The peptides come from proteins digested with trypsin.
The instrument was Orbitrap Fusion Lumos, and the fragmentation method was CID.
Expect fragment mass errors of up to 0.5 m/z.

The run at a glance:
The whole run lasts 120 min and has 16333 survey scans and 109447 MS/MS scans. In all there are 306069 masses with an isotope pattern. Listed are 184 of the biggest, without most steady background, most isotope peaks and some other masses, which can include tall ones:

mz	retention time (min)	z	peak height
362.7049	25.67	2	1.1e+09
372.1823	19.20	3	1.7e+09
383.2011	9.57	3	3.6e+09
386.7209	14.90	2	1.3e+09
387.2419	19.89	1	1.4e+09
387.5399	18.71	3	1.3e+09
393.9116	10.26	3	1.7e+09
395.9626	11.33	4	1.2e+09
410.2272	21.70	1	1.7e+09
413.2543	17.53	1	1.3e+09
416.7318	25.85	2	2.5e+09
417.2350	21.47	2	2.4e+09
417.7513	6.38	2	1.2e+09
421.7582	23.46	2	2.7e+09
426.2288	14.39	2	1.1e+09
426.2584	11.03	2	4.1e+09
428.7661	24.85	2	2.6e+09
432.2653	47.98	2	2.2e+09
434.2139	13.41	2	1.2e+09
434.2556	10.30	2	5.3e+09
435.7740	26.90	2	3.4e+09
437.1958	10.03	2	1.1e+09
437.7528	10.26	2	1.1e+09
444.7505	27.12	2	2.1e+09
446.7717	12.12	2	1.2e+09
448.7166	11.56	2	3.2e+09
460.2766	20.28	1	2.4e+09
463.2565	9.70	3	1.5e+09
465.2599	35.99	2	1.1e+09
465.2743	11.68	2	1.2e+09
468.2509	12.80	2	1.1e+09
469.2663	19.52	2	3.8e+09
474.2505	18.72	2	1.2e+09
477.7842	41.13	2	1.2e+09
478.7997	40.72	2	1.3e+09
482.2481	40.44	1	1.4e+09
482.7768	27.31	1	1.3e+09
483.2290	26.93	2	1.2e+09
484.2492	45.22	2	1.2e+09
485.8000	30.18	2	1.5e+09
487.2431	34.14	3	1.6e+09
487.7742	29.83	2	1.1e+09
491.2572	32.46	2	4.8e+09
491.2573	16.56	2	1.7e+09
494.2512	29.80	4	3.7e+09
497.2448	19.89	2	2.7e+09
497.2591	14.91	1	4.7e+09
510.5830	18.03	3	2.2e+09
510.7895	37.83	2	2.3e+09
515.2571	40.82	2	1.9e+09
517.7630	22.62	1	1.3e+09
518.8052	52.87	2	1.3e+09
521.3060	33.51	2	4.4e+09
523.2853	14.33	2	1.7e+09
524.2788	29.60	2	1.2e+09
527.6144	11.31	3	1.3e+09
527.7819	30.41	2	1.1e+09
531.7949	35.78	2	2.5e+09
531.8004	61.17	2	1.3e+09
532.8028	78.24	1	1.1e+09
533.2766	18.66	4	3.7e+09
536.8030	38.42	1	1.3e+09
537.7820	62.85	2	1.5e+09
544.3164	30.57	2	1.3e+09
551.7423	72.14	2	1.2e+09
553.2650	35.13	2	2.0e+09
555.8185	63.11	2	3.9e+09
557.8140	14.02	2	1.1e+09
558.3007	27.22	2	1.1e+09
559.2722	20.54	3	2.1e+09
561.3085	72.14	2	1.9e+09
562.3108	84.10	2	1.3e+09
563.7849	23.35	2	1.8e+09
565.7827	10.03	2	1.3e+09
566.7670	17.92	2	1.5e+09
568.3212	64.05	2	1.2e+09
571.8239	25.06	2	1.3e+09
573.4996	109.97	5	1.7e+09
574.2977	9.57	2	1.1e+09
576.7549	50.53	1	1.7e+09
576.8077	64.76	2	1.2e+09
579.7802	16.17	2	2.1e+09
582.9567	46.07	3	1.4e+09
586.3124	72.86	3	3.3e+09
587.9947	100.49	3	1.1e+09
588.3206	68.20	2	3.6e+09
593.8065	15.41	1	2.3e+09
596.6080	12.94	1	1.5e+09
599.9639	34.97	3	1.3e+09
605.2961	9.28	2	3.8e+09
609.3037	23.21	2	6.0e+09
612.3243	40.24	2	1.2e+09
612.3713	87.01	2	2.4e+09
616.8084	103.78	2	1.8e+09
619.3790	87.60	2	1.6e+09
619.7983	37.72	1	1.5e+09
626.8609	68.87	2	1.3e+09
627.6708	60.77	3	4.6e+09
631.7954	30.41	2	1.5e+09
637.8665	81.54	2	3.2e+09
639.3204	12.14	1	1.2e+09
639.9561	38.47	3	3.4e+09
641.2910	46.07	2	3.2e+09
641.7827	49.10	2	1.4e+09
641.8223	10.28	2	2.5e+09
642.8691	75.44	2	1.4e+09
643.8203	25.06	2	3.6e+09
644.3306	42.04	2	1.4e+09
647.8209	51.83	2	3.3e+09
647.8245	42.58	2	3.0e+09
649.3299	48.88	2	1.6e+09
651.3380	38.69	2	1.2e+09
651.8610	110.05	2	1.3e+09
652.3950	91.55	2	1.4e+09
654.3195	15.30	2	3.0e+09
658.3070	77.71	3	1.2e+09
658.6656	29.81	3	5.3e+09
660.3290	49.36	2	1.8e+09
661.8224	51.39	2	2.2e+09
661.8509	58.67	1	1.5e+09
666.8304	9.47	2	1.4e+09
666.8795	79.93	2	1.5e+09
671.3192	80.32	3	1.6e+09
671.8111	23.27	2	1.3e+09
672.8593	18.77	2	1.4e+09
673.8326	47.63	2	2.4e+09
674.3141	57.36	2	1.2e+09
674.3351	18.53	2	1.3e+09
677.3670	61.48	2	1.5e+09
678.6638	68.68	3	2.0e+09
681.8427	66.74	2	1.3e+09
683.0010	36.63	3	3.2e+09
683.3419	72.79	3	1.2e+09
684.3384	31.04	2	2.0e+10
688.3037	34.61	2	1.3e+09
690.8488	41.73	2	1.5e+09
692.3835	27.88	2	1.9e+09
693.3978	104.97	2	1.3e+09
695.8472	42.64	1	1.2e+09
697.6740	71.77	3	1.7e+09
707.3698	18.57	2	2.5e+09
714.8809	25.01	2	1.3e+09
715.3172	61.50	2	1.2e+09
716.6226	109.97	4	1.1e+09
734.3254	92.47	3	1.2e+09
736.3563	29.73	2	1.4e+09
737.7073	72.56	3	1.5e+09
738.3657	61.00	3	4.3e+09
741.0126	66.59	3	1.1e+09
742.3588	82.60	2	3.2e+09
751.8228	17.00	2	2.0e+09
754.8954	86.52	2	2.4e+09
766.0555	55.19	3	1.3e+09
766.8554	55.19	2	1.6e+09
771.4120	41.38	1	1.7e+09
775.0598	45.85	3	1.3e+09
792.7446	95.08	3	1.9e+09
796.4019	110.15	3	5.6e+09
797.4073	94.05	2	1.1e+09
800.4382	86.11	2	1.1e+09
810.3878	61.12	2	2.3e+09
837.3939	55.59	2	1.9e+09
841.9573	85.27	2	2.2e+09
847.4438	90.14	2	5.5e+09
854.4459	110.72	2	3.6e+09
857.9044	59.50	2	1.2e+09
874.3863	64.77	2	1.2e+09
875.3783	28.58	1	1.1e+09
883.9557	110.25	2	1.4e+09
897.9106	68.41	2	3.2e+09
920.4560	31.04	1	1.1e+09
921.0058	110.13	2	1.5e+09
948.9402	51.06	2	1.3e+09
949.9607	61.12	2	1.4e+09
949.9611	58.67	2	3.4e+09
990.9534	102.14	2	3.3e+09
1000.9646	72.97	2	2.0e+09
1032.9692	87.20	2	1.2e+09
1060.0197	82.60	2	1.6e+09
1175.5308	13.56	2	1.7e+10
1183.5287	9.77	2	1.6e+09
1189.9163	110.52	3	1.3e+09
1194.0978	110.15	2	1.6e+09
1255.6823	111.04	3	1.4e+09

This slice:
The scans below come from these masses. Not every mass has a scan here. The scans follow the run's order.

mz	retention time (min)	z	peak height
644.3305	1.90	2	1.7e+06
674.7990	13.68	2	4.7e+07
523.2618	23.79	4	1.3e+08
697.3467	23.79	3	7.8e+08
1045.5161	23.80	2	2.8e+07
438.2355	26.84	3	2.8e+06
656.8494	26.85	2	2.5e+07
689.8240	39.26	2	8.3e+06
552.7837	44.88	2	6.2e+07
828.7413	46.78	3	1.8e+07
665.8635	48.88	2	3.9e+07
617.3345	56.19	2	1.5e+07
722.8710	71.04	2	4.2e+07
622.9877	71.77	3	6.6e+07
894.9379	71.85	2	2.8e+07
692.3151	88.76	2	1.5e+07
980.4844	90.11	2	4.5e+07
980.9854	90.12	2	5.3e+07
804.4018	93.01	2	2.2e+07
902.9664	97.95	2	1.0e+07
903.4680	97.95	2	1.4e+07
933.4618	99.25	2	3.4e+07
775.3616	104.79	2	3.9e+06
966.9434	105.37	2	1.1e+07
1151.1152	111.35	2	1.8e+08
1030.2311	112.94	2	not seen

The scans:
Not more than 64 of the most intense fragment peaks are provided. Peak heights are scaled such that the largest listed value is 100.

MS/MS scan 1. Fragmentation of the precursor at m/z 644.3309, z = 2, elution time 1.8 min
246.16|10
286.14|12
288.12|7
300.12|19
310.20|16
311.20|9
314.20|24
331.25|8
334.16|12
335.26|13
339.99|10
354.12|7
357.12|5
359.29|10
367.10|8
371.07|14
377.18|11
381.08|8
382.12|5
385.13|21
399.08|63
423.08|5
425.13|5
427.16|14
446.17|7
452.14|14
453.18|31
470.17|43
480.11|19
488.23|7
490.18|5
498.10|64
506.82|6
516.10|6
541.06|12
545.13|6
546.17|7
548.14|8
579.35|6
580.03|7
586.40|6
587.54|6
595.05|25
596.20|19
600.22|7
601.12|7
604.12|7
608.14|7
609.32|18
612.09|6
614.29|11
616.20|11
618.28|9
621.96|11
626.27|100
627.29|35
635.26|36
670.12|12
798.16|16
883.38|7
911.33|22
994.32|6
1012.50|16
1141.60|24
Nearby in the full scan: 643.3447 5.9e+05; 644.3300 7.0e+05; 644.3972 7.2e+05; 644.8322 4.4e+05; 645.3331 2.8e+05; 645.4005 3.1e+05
Proposed peptides:
  RAPSEEQLTEK	confident, 99%
Matched peaks: y3 (377.18), y4 (490.18), b5 (541.06), y5-H2O (600.22), y5 (618.28), p-H2O++ (635.26), b6 (670.12), b7 (798.16), a8 (883.38), b8 (911.33), b9-H2O (994.32), b9 (1012.50), b10 (1141.60)

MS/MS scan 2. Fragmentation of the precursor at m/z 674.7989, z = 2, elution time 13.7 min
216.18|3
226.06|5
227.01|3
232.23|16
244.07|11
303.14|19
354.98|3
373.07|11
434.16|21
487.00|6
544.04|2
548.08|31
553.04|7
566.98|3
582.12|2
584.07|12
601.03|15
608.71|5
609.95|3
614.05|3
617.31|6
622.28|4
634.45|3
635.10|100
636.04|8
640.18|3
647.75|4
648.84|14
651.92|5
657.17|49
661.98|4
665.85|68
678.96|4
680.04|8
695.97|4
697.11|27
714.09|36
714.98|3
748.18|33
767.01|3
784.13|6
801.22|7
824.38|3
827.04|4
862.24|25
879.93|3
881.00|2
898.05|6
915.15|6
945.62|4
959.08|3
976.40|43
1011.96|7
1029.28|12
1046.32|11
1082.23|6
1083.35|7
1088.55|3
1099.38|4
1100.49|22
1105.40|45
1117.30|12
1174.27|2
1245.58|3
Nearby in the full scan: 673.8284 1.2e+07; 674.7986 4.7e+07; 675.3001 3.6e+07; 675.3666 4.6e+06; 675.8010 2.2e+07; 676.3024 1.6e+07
Proposed peptides:
  NEENNLSNMAGR	confident, 99%
Matched peaks: b2-H2O (226.06), y2 (232.23), b2 (244.07), y3 (303.14), b3-H2O (354.98), b3 (373.07), y4 (434.16), b4 (487.00), y5 (548.08), b5-NH3 (584.07), b5 (601.03), y6-H2O (617.31), y6 (635.10), y6 iso1 (636.04), p-H2O++ (665.85), b6-NH3 (697.11), b6 (714.09), b6 iso1 (714.98), y7 (748.18), b7-NH3 (784.13), b7 (801.22), y8 (862.24), b8 (915.15), y9 (976.40), b9-NH3 (1029.28), b9 (1046.32), b10-H2O (1099.38), b10-NH3 (1100.49), y10 (1105.40), b10 (1117.30), b11 (1174.27)

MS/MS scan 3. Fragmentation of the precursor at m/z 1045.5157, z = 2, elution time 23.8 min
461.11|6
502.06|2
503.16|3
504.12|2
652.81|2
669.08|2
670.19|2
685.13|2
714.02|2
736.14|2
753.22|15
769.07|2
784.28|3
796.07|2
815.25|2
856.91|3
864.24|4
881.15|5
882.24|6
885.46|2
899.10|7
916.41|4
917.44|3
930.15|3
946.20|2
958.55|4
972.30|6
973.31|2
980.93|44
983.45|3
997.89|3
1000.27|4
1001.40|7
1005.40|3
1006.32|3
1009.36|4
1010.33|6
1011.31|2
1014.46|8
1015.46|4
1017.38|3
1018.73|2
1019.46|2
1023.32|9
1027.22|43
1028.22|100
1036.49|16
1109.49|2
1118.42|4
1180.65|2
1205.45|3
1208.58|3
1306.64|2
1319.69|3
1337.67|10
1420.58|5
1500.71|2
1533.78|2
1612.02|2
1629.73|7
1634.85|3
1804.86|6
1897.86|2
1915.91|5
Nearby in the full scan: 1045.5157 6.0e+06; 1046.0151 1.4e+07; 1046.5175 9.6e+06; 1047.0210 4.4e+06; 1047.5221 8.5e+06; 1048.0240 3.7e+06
Proposed peptides:
  ERGITINTSHVEYETANR	confident, 99%
Matched peaks: y4 (461.11), y6 (753.22), b7 (784.28), y7-H2O (864.24), y7 (882.24), b8 (885.46), b9 (972.30), b9 iso1 (973.31), y17++ (980.93), p-H2O++ (1036.49), b10 (1109.49), y9 (1118.42), a11 (1180.65), y10 (1205.45), b11 (1208.58), y11 (1306.64), b12-H2O (1319.69), b12 (1337.67), y12 (1420.58), b13 (1500.71), y13 (1533.78), b14 (1629.73), y14 (1634.85), y16 (1804.86), b17-H2O (1897.86), b17 (1915.91)

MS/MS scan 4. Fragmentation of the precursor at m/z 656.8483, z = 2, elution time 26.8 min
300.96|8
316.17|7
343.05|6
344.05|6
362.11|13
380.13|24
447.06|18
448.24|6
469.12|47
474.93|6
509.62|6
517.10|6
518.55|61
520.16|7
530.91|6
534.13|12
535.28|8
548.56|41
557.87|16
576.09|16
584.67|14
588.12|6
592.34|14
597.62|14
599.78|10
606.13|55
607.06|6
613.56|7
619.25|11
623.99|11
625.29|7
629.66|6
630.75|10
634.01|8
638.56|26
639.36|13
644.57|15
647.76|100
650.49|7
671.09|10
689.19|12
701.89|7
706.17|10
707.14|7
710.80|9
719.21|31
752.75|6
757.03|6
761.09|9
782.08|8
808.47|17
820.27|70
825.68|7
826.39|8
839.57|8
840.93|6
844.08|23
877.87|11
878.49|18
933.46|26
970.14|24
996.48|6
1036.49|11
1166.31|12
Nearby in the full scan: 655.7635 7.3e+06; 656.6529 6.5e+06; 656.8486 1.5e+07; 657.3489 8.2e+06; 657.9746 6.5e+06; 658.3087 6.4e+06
Proposed peptides:
  ESYLTLHPAGPK	confident, 99%
Matched peaks: y3 (300.96), b3-H2O (362.11), b3 (380.13), y5 (469.12), b4-H2O (474.93), y10++ (548.56), b5-H2O (576.09), y6-H2O (588.12), y11++ (592.34), y6 (606.13), y6 iso1 (607.06), p-H2O++ (647.76), b6-H2O (689.19), y7 (719.21), y8 (820.27), b7 (844.08), y9 (933.46), b11 (1166.31)

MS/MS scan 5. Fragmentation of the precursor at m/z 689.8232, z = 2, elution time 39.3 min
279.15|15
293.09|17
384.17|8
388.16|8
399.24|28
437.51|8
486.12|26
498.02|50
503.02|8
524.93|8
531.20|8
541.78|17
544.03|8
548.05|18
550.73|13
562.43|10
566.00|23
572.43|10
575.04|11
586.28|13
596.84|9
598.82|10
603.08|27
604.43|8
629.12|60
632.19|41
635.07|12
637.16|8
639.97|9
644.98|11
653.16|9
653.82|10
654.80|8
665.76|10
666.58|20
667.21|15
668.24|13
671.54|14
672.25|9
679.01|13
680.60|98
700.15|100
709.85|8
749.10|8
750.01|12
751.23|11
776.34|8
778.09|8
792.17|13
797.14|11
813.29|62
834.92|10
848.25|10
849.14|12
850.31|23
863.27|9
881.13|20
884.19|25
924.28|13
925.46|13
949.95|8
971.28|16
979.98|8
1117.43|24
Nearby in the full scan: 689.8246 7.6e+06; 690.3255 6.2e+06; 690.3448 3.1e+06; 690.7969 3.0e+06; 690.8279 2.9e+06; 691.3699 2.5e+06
Proposed peptides:
  DYESAIAMVHSR	confident, 99%
Matched peaks: y9++ (486.12), y4 (498.02), b5-H2O (548.05), y10++ (550.73), b5 (566.00), y5 (629.12), y11++ (632.19), b6 (679.01), p-H2O++ (680.60), y6 (700.15), b7 (750.01), y7 (813.29), b8-H2O (863.27), b8 (881.13), y8 (884.19), y9 (971.28), b10 (1117.43)

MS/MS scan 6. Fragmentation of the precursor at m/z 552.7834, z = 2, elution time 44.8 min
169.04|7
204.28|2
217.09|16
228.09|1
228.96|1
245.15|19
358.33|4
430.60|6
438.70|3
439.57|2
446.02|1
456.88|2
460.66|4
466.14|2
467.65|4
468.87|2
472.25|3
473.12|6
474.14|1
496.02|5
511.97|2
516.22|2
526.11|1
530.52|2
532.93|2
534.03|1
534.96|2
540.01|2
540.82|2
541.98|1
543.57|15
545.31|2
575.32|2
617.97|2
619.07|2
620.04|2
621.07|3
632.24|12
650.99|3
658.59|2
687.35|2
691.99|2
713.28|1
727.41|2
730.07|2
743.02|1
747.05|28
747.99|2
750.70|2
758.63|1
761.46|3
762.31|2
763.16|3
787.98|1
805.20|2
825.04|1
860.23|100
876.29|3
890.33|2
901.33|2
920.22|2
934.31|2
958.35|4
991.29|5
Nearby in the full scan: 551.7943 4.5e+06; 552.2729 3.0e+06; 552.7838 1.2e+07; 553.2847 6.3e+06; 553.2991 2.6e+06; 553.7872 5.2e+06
Proposed peptides:
  IMIDGEELGK	confident, 99%
Matched peaks: a2 (217.09), b2 (245.15), y8++ (430.60), b4 (473.12), b4 iso1 (474.14), p-H2O++ (543.57), y5 (575.32), y6 (632.24), y7 (747.05), y7 iso1 (747.99), y8 (860.23), b8 (901.33), b9 (958.35), y9 (991.29)

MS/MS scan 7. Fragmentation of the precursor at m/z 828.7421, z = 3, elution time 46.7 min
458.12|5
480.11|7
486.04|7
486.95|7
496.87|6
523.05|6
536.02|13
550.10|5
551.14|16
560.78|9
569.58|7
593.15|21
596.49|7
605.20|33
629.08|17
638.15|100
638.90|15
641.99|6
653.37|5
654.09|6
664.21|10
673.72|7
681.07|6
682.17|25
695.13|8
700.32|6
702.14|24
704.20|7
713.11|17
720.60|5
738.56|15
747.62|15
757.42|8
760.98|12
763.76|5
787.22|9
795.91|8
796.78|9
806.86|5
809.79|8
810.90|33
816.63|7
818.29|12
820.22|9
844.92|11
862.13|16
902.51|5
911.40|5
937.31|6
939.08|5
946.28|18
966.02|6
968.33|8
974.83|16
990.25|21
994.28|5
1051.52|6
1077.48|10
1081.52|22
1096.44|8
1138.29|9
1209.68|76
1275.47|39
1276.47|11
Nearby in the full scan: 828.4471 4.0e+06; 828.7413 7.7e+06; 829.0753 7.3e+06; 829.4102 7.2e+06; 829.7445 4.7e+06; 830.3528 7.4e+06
Proposed peptides: unknown

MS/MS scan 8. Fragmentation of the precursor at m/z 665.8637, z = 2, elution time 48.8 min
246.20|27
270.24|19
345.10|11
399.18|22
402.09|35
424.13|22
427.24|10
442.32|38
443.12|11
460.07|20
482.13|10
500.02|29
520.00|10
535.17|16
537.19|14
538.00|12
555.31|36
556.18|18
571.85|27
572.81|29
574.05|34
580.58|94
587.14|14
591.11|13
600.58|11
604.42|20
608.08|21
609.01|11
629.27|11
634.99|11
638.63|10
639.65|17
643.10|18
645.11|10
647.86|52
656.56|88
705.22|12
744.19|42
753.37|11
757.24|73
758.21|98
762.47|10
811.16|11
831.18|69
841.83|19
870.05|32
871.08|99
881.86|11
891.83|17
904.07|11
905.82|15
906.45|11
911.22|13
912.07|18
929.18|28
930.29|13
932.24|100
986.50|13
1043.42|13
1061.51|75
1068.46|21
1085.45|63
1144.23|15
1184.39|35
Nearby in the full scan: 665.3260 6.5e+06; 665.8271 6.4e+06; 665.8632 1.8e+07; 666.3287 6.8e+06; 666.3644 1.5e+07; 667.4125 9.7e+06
Proposed peptides:
  GLVETSDNLGVVK	confident, 99%
Matched peaks: y2 (246.20), y3 (345.10), b4 (399.18), y4 (402.09), b5-H2O (482.13), b5 (500.02), y11++ (580.58), b6 (587.14), y6 (629.27), p-H2O++ (656.56), y7 (744.19), y8 (831.18), b9-H2O (911.22), b9 (929.18), b9 iso1 (930.29), y9 (932.24), y10-H2O (1043.42), y10 (1061.51), b11 (1085.45), b12 (1184.39)

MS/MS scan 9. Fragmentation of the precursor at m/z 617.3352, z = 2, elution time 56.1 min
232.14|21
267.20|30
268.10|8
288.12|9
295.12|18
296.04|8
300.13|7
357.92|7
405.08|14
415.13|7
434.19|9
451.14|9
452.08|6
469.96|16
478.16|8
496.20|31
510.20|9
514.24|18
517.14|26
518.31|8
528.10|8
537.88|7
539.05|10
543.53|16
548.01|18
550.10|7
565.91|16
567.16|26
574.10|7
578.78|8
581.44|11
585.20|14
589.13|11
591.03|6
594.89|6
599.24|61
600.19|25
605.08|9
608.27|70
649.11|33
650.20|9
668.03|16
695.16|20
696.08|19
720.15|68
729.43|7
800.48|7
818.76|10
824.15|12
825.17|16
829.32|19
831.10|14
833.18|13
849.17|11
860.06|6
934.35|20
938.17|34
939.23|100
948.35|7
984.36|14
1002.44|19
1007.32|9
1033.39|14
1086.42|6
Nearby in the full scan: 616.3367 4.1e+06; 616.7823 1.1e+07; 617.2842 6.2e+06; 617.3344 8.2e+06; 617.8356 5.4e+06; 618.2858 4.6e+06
Proposed peptides:
  SIVTIATNMAGR	confident, 99%
Matched peaks: y2 (232.14), b3 (300.13), y4 (434.19), b5-H2O (496.20), b5 (514.24), y10++ (517.14), y5 (548.01), b6-H2O (567.16), b6 (585.20), p-H2O++ (608.27), y6 (649.11), y6 iso1 (650.20), y7 (720.15), b8 (800.48), y8 (833.18), y9 (934.35), b10-H2O (984.36), b10 (1002.44), y10 (1033.39)

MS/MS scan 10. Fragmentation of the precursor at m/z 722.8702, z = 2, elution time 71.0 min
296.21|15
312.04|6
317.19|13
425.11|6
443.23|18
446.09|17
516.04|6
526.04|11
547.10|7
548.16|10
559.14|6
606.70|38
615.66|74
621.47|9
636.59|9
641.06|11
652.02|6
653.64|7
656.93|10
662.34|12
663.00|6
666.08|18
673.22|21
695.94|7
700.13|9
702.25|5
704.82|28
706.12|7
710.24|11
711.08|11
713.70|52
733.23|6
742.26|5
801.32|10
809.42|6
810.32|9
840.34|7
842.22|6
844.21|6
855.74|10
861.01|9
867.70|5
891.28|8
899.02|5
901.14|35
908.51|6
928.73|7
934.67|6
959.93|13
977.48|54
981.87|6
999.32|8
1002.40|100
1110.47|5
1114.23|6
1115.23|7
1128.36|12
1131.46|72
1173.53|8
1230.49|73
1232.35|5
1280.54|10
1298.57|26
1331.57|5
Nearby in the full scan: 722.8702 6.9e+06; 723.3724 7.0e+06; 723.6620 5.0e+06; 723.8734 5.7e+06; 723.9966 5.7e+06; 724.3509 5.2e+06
Proposed peptides:
  ITVETC[+125.0477]NIEGLK	confident, 99%
Matched peaks: b3-H2O (296.21), y3 (317.19), b4-H2O (425.11), b4 (443.23), y4 (446.09), b5-H2O (526.04), y5 (559.14), y10-H2O++ (606.70), y10++ (615.66), y6 (673.22), p-H2O++ (713.70), y7 (901.14), b8 (999.32), y8 (1002.40), b9-H2O (1110.47), b9 (1128.36), y9 (1131.46), y10 (1230.49), b11-H2O (1280.54), b11 (1298.57), y11 (1331.57)

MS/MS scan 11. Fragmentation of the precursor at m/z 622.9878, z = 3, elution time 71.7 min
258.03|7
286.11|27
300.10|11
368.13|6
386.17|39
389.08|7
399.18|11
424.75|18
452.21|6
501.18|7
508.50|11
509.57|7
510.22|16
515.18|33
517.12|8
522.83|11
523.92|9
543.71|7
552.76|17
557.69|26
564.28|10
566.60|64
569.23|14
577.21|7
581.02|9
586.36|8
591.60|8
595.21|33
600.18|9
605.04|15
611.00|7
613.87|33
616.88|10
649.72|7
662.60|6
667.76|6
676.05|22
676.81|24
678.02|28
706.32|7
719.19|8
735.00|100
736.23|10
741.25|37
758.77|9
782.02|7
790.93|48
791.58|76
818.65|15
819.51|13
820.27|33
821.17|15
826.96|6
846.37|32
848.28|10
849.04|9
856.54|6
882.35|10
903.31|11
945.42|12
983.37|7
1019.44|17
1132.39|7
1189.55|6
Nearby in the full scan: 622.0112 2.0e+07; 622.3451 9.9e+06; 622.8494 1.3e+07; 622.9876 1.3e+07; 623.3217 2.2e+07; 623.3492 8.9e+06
Proposed peptides:
  VWIGLHDPTLGYEPNR	confident, 99%
Matched peaks: b2 (286.11), y3 (386.17), b3 (399.18), y7++ (424.75), b9-H2O++ (501.18), b9++ (510.22), y4 (515.18), b10-H2O++ (557.69), b10++ (566.60), b5 (569.23), y10++ (581.02), b11-H2O++ (586.36), b11++ (595.21), p-H2O+++ (616.88), y11++ (649.72), b12-H2O++ (667.76), b12++ (676.81), y5 (678.02), y13++ (735.00), b13++ (741.25), y14++ (791.58), y7 (848.28), b9 (1019.44), b10 (1132.39), b11 (1189.55)

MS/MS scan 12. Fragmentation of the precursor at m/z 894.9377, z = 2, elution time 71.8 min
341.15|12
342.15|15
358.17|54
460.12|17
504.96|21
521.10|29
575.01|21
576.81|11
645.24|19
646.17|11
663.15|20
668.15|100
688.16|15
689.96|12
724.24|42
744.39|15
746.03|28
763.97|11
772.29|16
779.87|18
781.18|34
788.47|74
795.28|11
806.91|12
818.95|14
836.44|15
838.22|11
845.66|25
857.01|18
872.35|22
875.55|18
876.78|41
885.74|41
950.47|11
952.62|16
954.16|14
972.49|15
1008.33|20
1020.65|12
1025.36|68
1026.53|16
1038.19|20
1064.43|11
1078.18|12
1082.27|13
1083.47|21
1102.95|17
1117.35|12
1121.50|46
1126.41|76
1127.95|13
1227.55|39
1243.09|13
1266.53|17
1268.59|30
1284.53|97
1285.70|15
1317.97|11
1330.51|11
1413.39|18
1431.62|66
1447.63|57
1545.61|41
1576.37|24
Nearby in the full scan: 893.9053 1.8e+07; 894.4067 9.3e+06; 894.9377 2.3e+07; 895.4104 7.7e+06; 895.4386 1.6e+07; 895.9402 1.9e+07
Proposed peptides:
  VIEYGTTEDIFYNPK	confident, 99%
Matched peaks: y3-NH3 (341.15), b3 (342.15), y3 (358.17), b4 (504.96), y4 (521.10), b6-H2O (645.24), b6 (663.15), y5 (668.15), y12++ (724.24), y6 (781.18), p-H2O++ (885.74), b9 (1008.33), y8 (1025.36), y8 iso1 (1026.53), b10 (1121.50), y9 (1126.41), y10 (1227.55), y11-H2O (1266.53), b11 (1268.59), y11 (1284.53), y11 iso1 (1285.70), b12 (1431.62), y12 (1447.63), b13 (1545.61), y13 (1576.37)

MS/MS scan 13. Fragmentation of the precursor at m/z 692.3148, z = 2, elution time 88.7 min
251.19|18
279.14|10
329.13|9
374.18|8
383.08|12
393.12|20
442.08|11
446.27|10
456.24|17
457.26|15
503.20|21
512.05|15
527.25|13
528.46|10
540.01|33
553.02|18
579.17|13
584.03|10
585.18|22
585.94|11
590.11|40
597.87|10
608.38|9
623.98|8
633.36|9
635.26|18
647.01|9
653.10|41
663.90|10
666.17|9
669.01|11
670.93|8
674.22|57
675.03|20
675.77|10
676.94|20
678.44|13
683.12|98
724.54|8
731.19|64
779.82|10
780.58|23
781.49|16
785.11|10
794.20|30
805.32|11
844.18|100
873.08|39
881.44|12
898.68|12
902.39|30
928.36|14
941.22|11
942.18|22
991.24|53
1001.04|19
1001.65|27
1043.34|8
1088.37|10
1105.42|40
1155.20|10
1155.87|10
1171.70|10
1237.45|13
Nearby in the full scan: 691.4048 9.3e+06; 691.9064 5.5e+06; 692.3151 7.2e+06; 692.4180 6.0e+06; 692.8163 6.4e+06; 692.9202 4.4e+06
Proposed peptides:
  DYNFLC[+125.0477]ENLK	confident, 99%
Matched peaks: b2 (279.14), y3 (374.18), b3 (393.12), y4 (503.20), a4 (512.05), b4 (540.01), b5-H2O or y9++ (635.26), b5 (653.10), p-H2O++ (683.12), y5 (731.19), y6 (844.18), y7 (991.24), y8-NH3 (1088.37), y8 (1105.42), b9 (1237.45)

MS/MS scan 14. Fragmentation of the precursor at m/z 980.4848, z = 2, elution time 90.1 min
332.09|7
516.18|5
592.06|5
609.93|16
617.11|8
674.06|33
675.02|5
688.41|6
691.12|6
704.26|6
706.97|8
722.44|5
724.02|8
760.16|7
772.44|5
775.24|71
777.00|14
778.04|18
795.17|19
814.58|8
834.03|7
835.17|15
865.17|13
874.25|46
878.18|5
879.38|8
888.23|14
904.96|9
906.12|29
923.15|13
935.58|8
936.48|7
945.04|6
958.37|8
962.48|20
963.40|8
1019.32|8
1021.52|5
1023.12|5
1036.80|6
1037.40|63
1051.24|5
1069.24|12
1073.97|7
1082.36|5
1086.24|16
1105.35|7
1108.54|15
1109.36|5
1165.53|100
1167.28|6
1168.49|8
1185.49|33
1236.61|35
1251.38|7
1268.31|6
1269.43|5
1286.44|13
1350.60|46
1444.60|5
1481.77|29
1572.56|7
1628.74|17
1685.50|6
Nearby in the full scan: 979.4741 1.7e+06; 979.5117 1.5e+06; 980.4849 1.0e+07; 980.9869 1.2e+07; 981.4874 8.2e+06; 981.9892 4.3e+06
Proposed peptides:
  SPFFMNAGAYVTGTQLQK	confident, 99%
Matched peaks: b3 (332.09), y4 (516.18), b5-H2O (592.06), b5 or y12-H2O++ (609.93), y5 (617.11), y6 (674.06), y6 iso1 (675.02), b6-NH3 (706.97), b6 (724.02), y7 (775.24), b7-H2O (777.00), b7-NH3 (778.04), b7 (795.17), y15++ (814.58), b8-H2O (834.03), b8-NH3 (835.17), y8 (874.25), y16-H2O++ (879.38), y16++ (888.23), b9-NH3 (906.12), b9 (923.15), y9-H2O (1019.32), y9 (1037.40), b10-NH3 (1069.24), b10 (1086.24), y10 (1108.54), y10 iso1 (1109.36), y11 (1165.53), b11-H2O (1167.28), b11-NH3 (1168.49), b11 (1185.49), y12 (1236.61), b12-H2O (1268.31), b12 (1286.44), y13 (1350.60), b14 (1444.60), y14 (1481.77), b15 (1572.56), y15 (1628.74), b16 (1685.50)

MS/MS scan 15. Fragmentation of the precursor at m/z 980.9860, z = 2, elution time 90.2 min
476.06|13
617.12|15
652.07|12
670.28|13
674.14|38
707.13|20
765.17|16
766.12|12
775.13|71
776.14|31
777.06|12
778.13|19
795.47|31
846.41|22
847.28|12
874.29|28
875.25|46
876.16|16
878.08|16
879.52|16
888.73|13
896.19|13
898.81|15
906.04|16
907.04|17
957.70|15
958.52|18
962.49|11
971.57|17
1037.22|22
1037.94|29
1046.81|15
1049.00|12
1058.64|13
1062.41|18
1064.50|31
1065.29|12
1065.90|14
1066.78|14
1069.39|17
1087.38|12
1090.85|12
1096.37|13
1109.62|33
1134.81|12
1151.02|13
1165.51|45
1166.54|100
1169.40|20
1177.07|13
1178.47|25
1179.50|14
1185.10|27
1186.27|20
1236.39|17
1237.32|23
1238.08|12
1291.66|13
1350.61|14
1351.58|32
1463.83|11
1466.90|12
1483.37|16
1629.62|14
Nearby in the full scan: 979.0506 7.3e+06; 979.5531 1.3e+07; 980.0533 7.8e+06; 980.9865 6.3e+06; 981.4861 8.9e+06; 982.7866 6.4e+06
Proposed peptides:
  SPFFMNAGAYVTGTQLQK picked at isotope +1	confident, 99%
Matched peaks: y5 (617.12), y6 (674.14), b6-NH3 (707.13), y7 (775.13), y7 iso1 (776.14), b7-NH3 (778.13), y8 (874.29), p-H2O++ (971.57), y9 (1037.22), y11 (1165.51), y12 (1236.39), y13 (1350.61)

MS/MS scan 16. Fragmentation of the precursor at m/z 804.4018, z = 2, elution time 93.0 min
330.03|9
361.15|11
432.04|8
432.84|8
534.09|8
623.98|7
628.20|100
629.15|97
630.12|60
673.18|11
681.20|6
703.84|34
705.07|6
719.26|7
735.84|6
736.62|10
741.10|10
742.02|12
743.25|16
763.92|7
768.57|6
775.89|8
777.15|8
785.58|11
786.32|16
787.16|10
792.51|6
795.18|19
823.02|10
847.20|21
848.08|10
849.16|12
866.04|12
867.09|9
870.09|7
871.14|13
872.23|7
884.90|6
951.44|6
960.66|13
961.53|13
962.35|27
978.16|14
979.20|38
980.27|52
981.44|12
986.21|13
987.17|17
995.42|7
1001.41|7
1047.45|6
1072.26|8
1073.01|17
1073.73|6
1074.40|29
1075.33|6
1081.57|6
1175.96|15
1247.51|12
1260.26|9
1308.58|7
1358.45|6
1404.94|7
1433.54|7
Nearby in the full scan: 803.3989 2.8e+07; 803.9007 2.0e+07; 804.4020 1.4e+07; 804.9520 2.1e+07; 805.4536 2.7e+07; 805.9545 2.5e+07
Proposed peptides:
  LSFWSDEIPVAGER picked at isotope +2	confident, 99%
Matched peaks: b3-H2O (330.03), y3 (361.15), y4 (432.04), b4 (534.09), y6 (628.20), y12++ (703.84), y7 (741.10), b7-H2O (847.20), b7-H2O iso1 (848.08), b8 (978.16), a9 (1047.45), y10 (1072.26)

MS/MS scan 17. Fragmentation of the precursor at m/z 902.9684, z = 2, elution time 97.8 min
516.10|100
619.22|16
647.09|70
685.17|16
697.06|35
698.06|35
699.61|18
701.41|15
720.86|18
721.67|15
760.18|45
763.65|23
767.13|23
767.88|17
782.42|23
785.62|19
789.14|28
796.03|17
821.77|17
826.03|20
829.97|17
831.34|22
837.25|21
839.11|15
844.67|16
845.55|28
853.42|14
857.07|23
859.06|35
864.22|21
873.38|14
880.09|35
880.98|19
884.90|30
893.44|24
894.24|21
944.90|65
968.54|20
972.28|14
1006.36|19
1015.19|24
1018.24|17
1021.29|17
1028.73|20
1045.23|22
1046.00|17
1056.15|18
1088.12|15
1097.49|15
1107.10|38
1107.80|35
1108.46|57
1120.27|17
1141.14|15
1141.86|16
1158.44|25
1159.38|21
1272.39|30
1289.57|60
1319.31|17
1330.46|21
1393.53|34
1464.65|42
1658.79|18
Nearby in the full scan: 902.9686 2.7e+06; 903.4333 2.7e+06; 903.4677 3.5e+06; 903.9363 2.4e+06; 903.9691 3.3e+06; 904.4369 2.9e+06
Proposed peptides:
  NLLAGNDTFVLMPTGGGK	confident, 99%
Matched peaks: y6 (516.10), y7 (647.09), y14++ (697.06), y8 (760.18), y16++ (789.14), y9 (859.06), y10 (1006.36), b10 (1045.23), y11 (1107.10), b11 (1158.44), b11 iso1 (1159.38), b12-NH3 (1272.39), b12 (1289.57), y14 (1393.53), y15 (1464.65), b17 (1658.79)

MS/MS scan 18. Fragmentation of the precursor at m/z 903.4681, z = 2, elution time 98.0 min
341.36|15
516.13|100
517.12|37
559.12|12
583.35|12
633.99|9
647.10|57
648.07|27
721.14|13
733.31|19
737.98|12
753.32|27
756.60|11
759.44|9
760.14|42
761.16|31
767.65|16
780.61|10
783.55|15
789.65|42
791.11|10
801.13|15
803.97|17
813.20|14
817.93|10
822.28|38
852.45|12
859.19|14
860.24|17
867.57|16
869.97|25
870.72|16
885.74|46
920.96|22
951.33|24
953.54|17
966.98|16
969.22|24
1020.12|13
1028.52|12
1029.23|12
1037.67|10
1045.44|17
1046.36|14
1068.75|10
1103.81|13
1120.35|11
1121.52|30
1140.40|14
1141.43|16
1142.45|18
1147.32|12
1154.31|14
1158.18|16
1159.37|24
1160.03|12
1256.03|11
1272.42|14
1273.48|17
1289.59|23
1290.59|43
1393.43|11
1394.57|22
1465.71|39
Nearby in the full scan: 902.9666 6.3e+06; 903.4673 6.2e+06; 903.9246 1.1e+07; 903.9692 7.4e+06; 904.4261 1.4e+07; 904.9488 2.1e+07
Proposed peptides:
  NLLAGNDTFVLMPTGGGK picked at isotope +1	possible, 60%
  NLLAGN[+0.9840]DTFVLMPTGGGK	unlikely, 30%
Deamidation and a 13C precursor both add about 1 Da.
Matched peaks (first sequence): y6 (516.13), y6 iso1 (517.12), b6 (583.35), y7 (647.10), y7 iso1 (648.07), y8 (760.14), y16++ (789.65), y9 (859.19), b10 (1045.44), b10 iso1 (1046.36), b11-H2O (1140.40), b11-NH3 (1141.43), b12-NH3 (1272.42), b12 (1289.59), y14 (1393.43)

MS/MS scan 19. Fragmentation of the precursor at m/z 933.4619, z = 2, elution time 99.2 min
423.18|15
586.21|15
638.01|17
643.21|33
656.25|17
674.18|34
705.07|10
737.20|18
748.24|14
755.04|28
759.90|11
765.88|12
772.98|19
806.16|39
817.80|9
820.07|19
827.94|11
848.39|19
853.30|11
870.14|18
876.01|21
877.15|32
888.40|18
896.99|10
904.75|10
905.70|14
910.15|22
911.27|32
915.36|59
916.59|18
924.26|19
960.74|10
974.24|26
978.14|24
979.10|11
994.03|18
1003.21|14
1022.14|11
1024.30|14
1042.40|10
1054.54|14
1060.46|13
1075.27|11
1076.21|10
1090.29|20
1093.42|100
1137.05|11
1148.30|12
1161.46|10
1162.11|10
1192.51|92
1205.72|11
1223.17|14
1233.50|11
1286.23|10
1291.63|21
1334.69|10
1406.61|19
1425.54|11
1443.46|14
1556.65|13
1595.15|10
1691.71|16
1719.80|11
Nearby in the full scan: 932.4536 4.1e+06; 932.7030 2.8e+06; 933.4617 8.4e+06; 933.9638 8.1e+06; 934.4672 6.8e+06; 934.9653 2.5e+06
Proposed peptides:
  GLTSTDVVDTAYGYLYK	confident, 99%
Matched peaks: y3 (423.18), y4 (586.21), y5 (643.21), b7-H2O (656.25), b7 (674.18), y6 (806.16), y15++ (848.39), y7 (877.15), b9 (888.40), y16++ (904.75), p-H2O++ (924.26), y8 (978.14), y8 iso1 (979.10), b11-H2O (1042.40), b11 (1060.46), y9 (1093.42), y10 (1192.51), y11 (1291.63), y12 (1406.61), b14-H2O (1425.54), b14 (1443.46), b15 (1556.65), b16 (1719.80)

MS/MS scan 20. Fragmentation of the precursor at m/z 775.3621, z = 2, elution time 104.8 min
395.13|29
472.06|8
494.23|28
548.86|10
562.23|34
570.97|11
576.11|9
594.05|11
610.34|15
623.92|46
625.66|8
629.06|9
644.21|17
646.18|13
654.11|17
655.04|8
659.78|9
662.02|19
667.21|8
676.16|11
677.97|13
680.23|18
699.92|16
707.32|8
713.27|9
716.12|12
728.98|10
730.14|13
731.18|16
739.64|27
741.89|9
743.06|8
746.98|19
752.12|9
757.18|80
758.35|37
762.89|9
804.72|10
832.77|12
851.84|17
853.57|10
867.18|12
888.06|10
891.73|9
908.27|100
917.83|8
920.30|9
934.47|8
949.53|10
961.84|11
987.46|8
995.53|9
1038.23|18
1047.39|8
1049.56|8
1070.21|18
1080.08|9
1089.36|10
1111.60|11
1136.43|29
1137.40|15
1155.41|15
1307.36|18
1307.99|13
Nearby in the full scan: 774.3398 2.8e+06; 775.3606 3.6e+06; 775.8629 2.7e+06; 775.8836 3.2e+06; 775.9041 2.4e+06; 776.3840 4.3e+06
Proposed peptides:
  EIGNC[+125.0477]PMWVFTK	confident, 99%
Matched peaks: y3 (395.13), y4 (494.23), y9++ (625.66), y5 (680.23), y7 (908.27), b8-H2O (1038.23), y8 (1136.43), b9 (1155.41), y10 (1307.36)

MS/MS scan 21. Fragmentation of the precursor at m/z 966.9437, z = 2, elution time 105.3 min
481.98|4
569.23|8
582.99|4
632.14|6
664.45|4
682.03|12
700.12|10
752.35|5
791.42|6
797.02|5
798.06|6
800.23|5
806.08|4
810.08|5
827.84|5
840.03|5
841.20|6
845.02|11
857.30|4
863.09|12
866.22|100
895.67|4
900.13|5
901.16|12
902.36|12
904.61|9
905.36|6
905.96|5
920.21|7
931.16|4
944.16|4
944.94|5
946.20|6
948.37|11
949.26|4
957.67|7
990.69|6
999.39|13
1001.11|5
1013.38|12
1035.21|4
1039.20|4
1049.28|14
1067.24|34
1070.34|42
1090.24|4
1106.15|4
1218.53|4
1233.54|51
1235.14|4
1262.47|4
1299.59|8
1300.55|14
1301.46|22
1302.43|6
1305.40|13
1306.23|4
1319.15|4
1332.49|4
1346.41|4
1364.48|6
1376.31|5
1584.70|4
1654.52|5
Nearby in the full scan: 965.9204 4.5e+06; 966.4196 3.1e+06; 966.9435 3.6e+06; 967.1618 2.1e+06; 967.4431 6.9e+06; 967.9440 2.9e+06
Proposed peptides:
  SLDC[+125.0477]GVYGFPSLSYGSR	confident, 99%
Matched peaks: y4 (481.98), y5 (569.23), b5-H2O (582.99), b6-H2O or y6 (682.03), b6 (700.12), b7-H2O (845.02), b7 (863.09), y8 (866.22), b8 (920.21), y9 (1013.38), b9-H2O (1049.28), b9 (1067.24), y10 (1070.34), y11 (1233.54), y12 (1332.49), b12-H2O (1346.41), b12 (1364.48)

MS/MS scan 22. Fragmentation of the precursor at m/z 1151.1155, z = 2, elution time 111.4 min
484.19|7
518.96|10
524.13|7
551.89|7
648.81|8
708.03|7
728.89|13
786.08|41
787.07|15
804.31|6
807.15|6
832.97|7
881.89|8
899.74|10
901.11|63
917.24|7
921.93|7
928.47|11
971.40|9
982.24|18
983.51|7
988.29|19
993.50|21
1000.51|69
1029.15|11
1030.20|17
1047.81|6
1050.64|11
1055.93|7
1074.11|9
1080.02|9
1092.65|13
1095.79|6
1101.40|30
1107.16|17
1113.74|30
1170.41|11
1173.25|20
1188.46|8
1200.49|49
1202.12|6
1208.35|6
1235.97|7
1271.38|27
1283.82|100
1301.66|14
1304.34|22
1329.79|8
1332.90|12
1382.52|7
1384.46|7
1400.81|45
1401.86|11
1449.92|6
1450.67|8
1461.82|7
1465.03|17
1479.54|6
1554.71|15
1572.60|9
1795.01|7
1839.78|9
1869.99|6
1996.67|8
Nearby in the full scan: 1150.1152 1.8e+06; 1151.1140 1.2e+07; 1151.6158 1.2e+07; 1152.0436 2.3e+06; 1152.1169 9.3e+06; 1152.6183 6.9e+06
Proposed peptides:
  VFEEVIAEIASIVDGPISGEVK	probable, 90%
Matched peaks: y5 (518.96), y8 (786.08), y8 iso1 (787.07), y9 (901.11), b8 (917.24), y10-H2O (982.24), y10-NH3 (983.51), y10 (1000.51), b9 (1030.20), y21-H2O++ (1092.65), b10 (1101.40), y11 (1113.74), b11-H2O (1170.41), b11 (1188.46), y12 (1200.49), y13 (1271.38), b12 (1301.66), b13-H2O (1382.52), y14 (1384.46), b13 (1400.81), b13 iso1 (1401.86), b15-H2O (1554.71), b15 (1572.60), b18 (1869.99)

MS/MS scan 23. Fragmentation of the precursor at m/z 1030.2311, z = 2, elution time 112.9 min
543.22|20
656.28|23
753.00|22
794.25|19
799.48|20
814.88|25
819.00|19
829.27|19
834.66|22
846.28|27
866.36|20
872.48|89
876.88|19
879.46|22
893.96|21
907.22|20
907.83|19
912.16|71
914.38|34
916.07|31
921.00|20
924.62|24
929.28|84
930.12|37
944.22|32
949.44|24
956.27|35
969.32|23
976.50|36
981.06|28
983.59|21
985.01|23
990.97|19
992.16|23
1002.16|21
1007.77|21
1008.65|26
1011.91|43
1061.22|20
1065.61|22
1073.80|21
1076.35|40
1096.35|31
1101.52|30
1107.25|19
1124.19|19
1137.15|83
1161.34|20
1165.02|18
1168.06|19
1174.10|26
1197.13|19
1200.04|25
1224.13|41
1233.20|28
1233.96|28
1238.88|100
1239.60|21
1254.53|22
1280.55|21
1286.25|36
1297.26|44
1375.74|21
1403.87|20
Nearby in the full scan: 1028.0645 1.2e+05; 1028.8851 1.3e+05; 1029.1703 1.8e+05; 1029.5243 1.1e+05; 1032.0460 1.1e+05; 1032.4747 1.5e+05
Proposed peptides: unknown

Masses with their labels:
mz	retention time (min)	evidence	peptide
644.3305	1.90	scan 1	RAPSEEQLTEK
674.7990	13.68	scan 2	NEENNLSNMAGR
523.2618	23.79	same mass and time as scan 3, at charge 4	ERGITINTSHVEYETANR
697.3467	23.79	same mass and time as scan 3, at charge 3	ERGITINTSHVEYETANR
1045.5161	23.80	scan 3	ERGITINTSHVEYETANR
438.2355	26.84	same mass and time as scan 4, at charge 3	ESYLTLHPAGPK
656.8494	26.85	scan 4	ESYLTLHPAGPK
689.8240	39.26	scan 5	DYESAIAMVHSR
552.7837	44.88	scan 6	IMIDGEELGK
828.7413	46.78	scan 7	unlabelled
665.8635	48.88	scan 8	GLVETSDNLGVVK
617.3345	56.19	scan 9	SIVTIATNMAGR
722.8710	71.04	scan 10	ITVETC[+125.0477]NIEGLK
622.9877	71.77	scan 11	VWIGLHDPTLGYEPNR
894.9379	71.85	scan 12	VIEYGTTEDIFYNPK
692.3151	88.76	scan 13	DYNFLC[+125.0477]ENLK
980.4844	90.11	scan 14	SPFFMNAGAYVTGTQLQK
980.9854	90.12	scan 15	SPFFMNAGAYVTGTQLQK picked at isotope +1
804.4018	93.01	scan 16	LSFWSDEIPVAGER picked at isotope +2
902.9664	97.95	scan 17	NLLAGNDTFVLMPTGGGK
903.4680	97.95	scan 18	NLLAGNDTFVLMPTGGGK picked at isotope +1 (uncertain)
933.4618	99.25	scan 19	GLTSTDVVDTAYGYLYK
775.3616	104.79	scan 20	EIGNC[+125.0477]PMWVFTK
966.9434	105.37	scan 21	SLDC[+125.0477]GVYGFPSLSYGSR
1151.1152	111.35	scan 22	VFEEVIAEIASIVDGPISGEVK
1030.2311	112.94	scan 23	unlabelled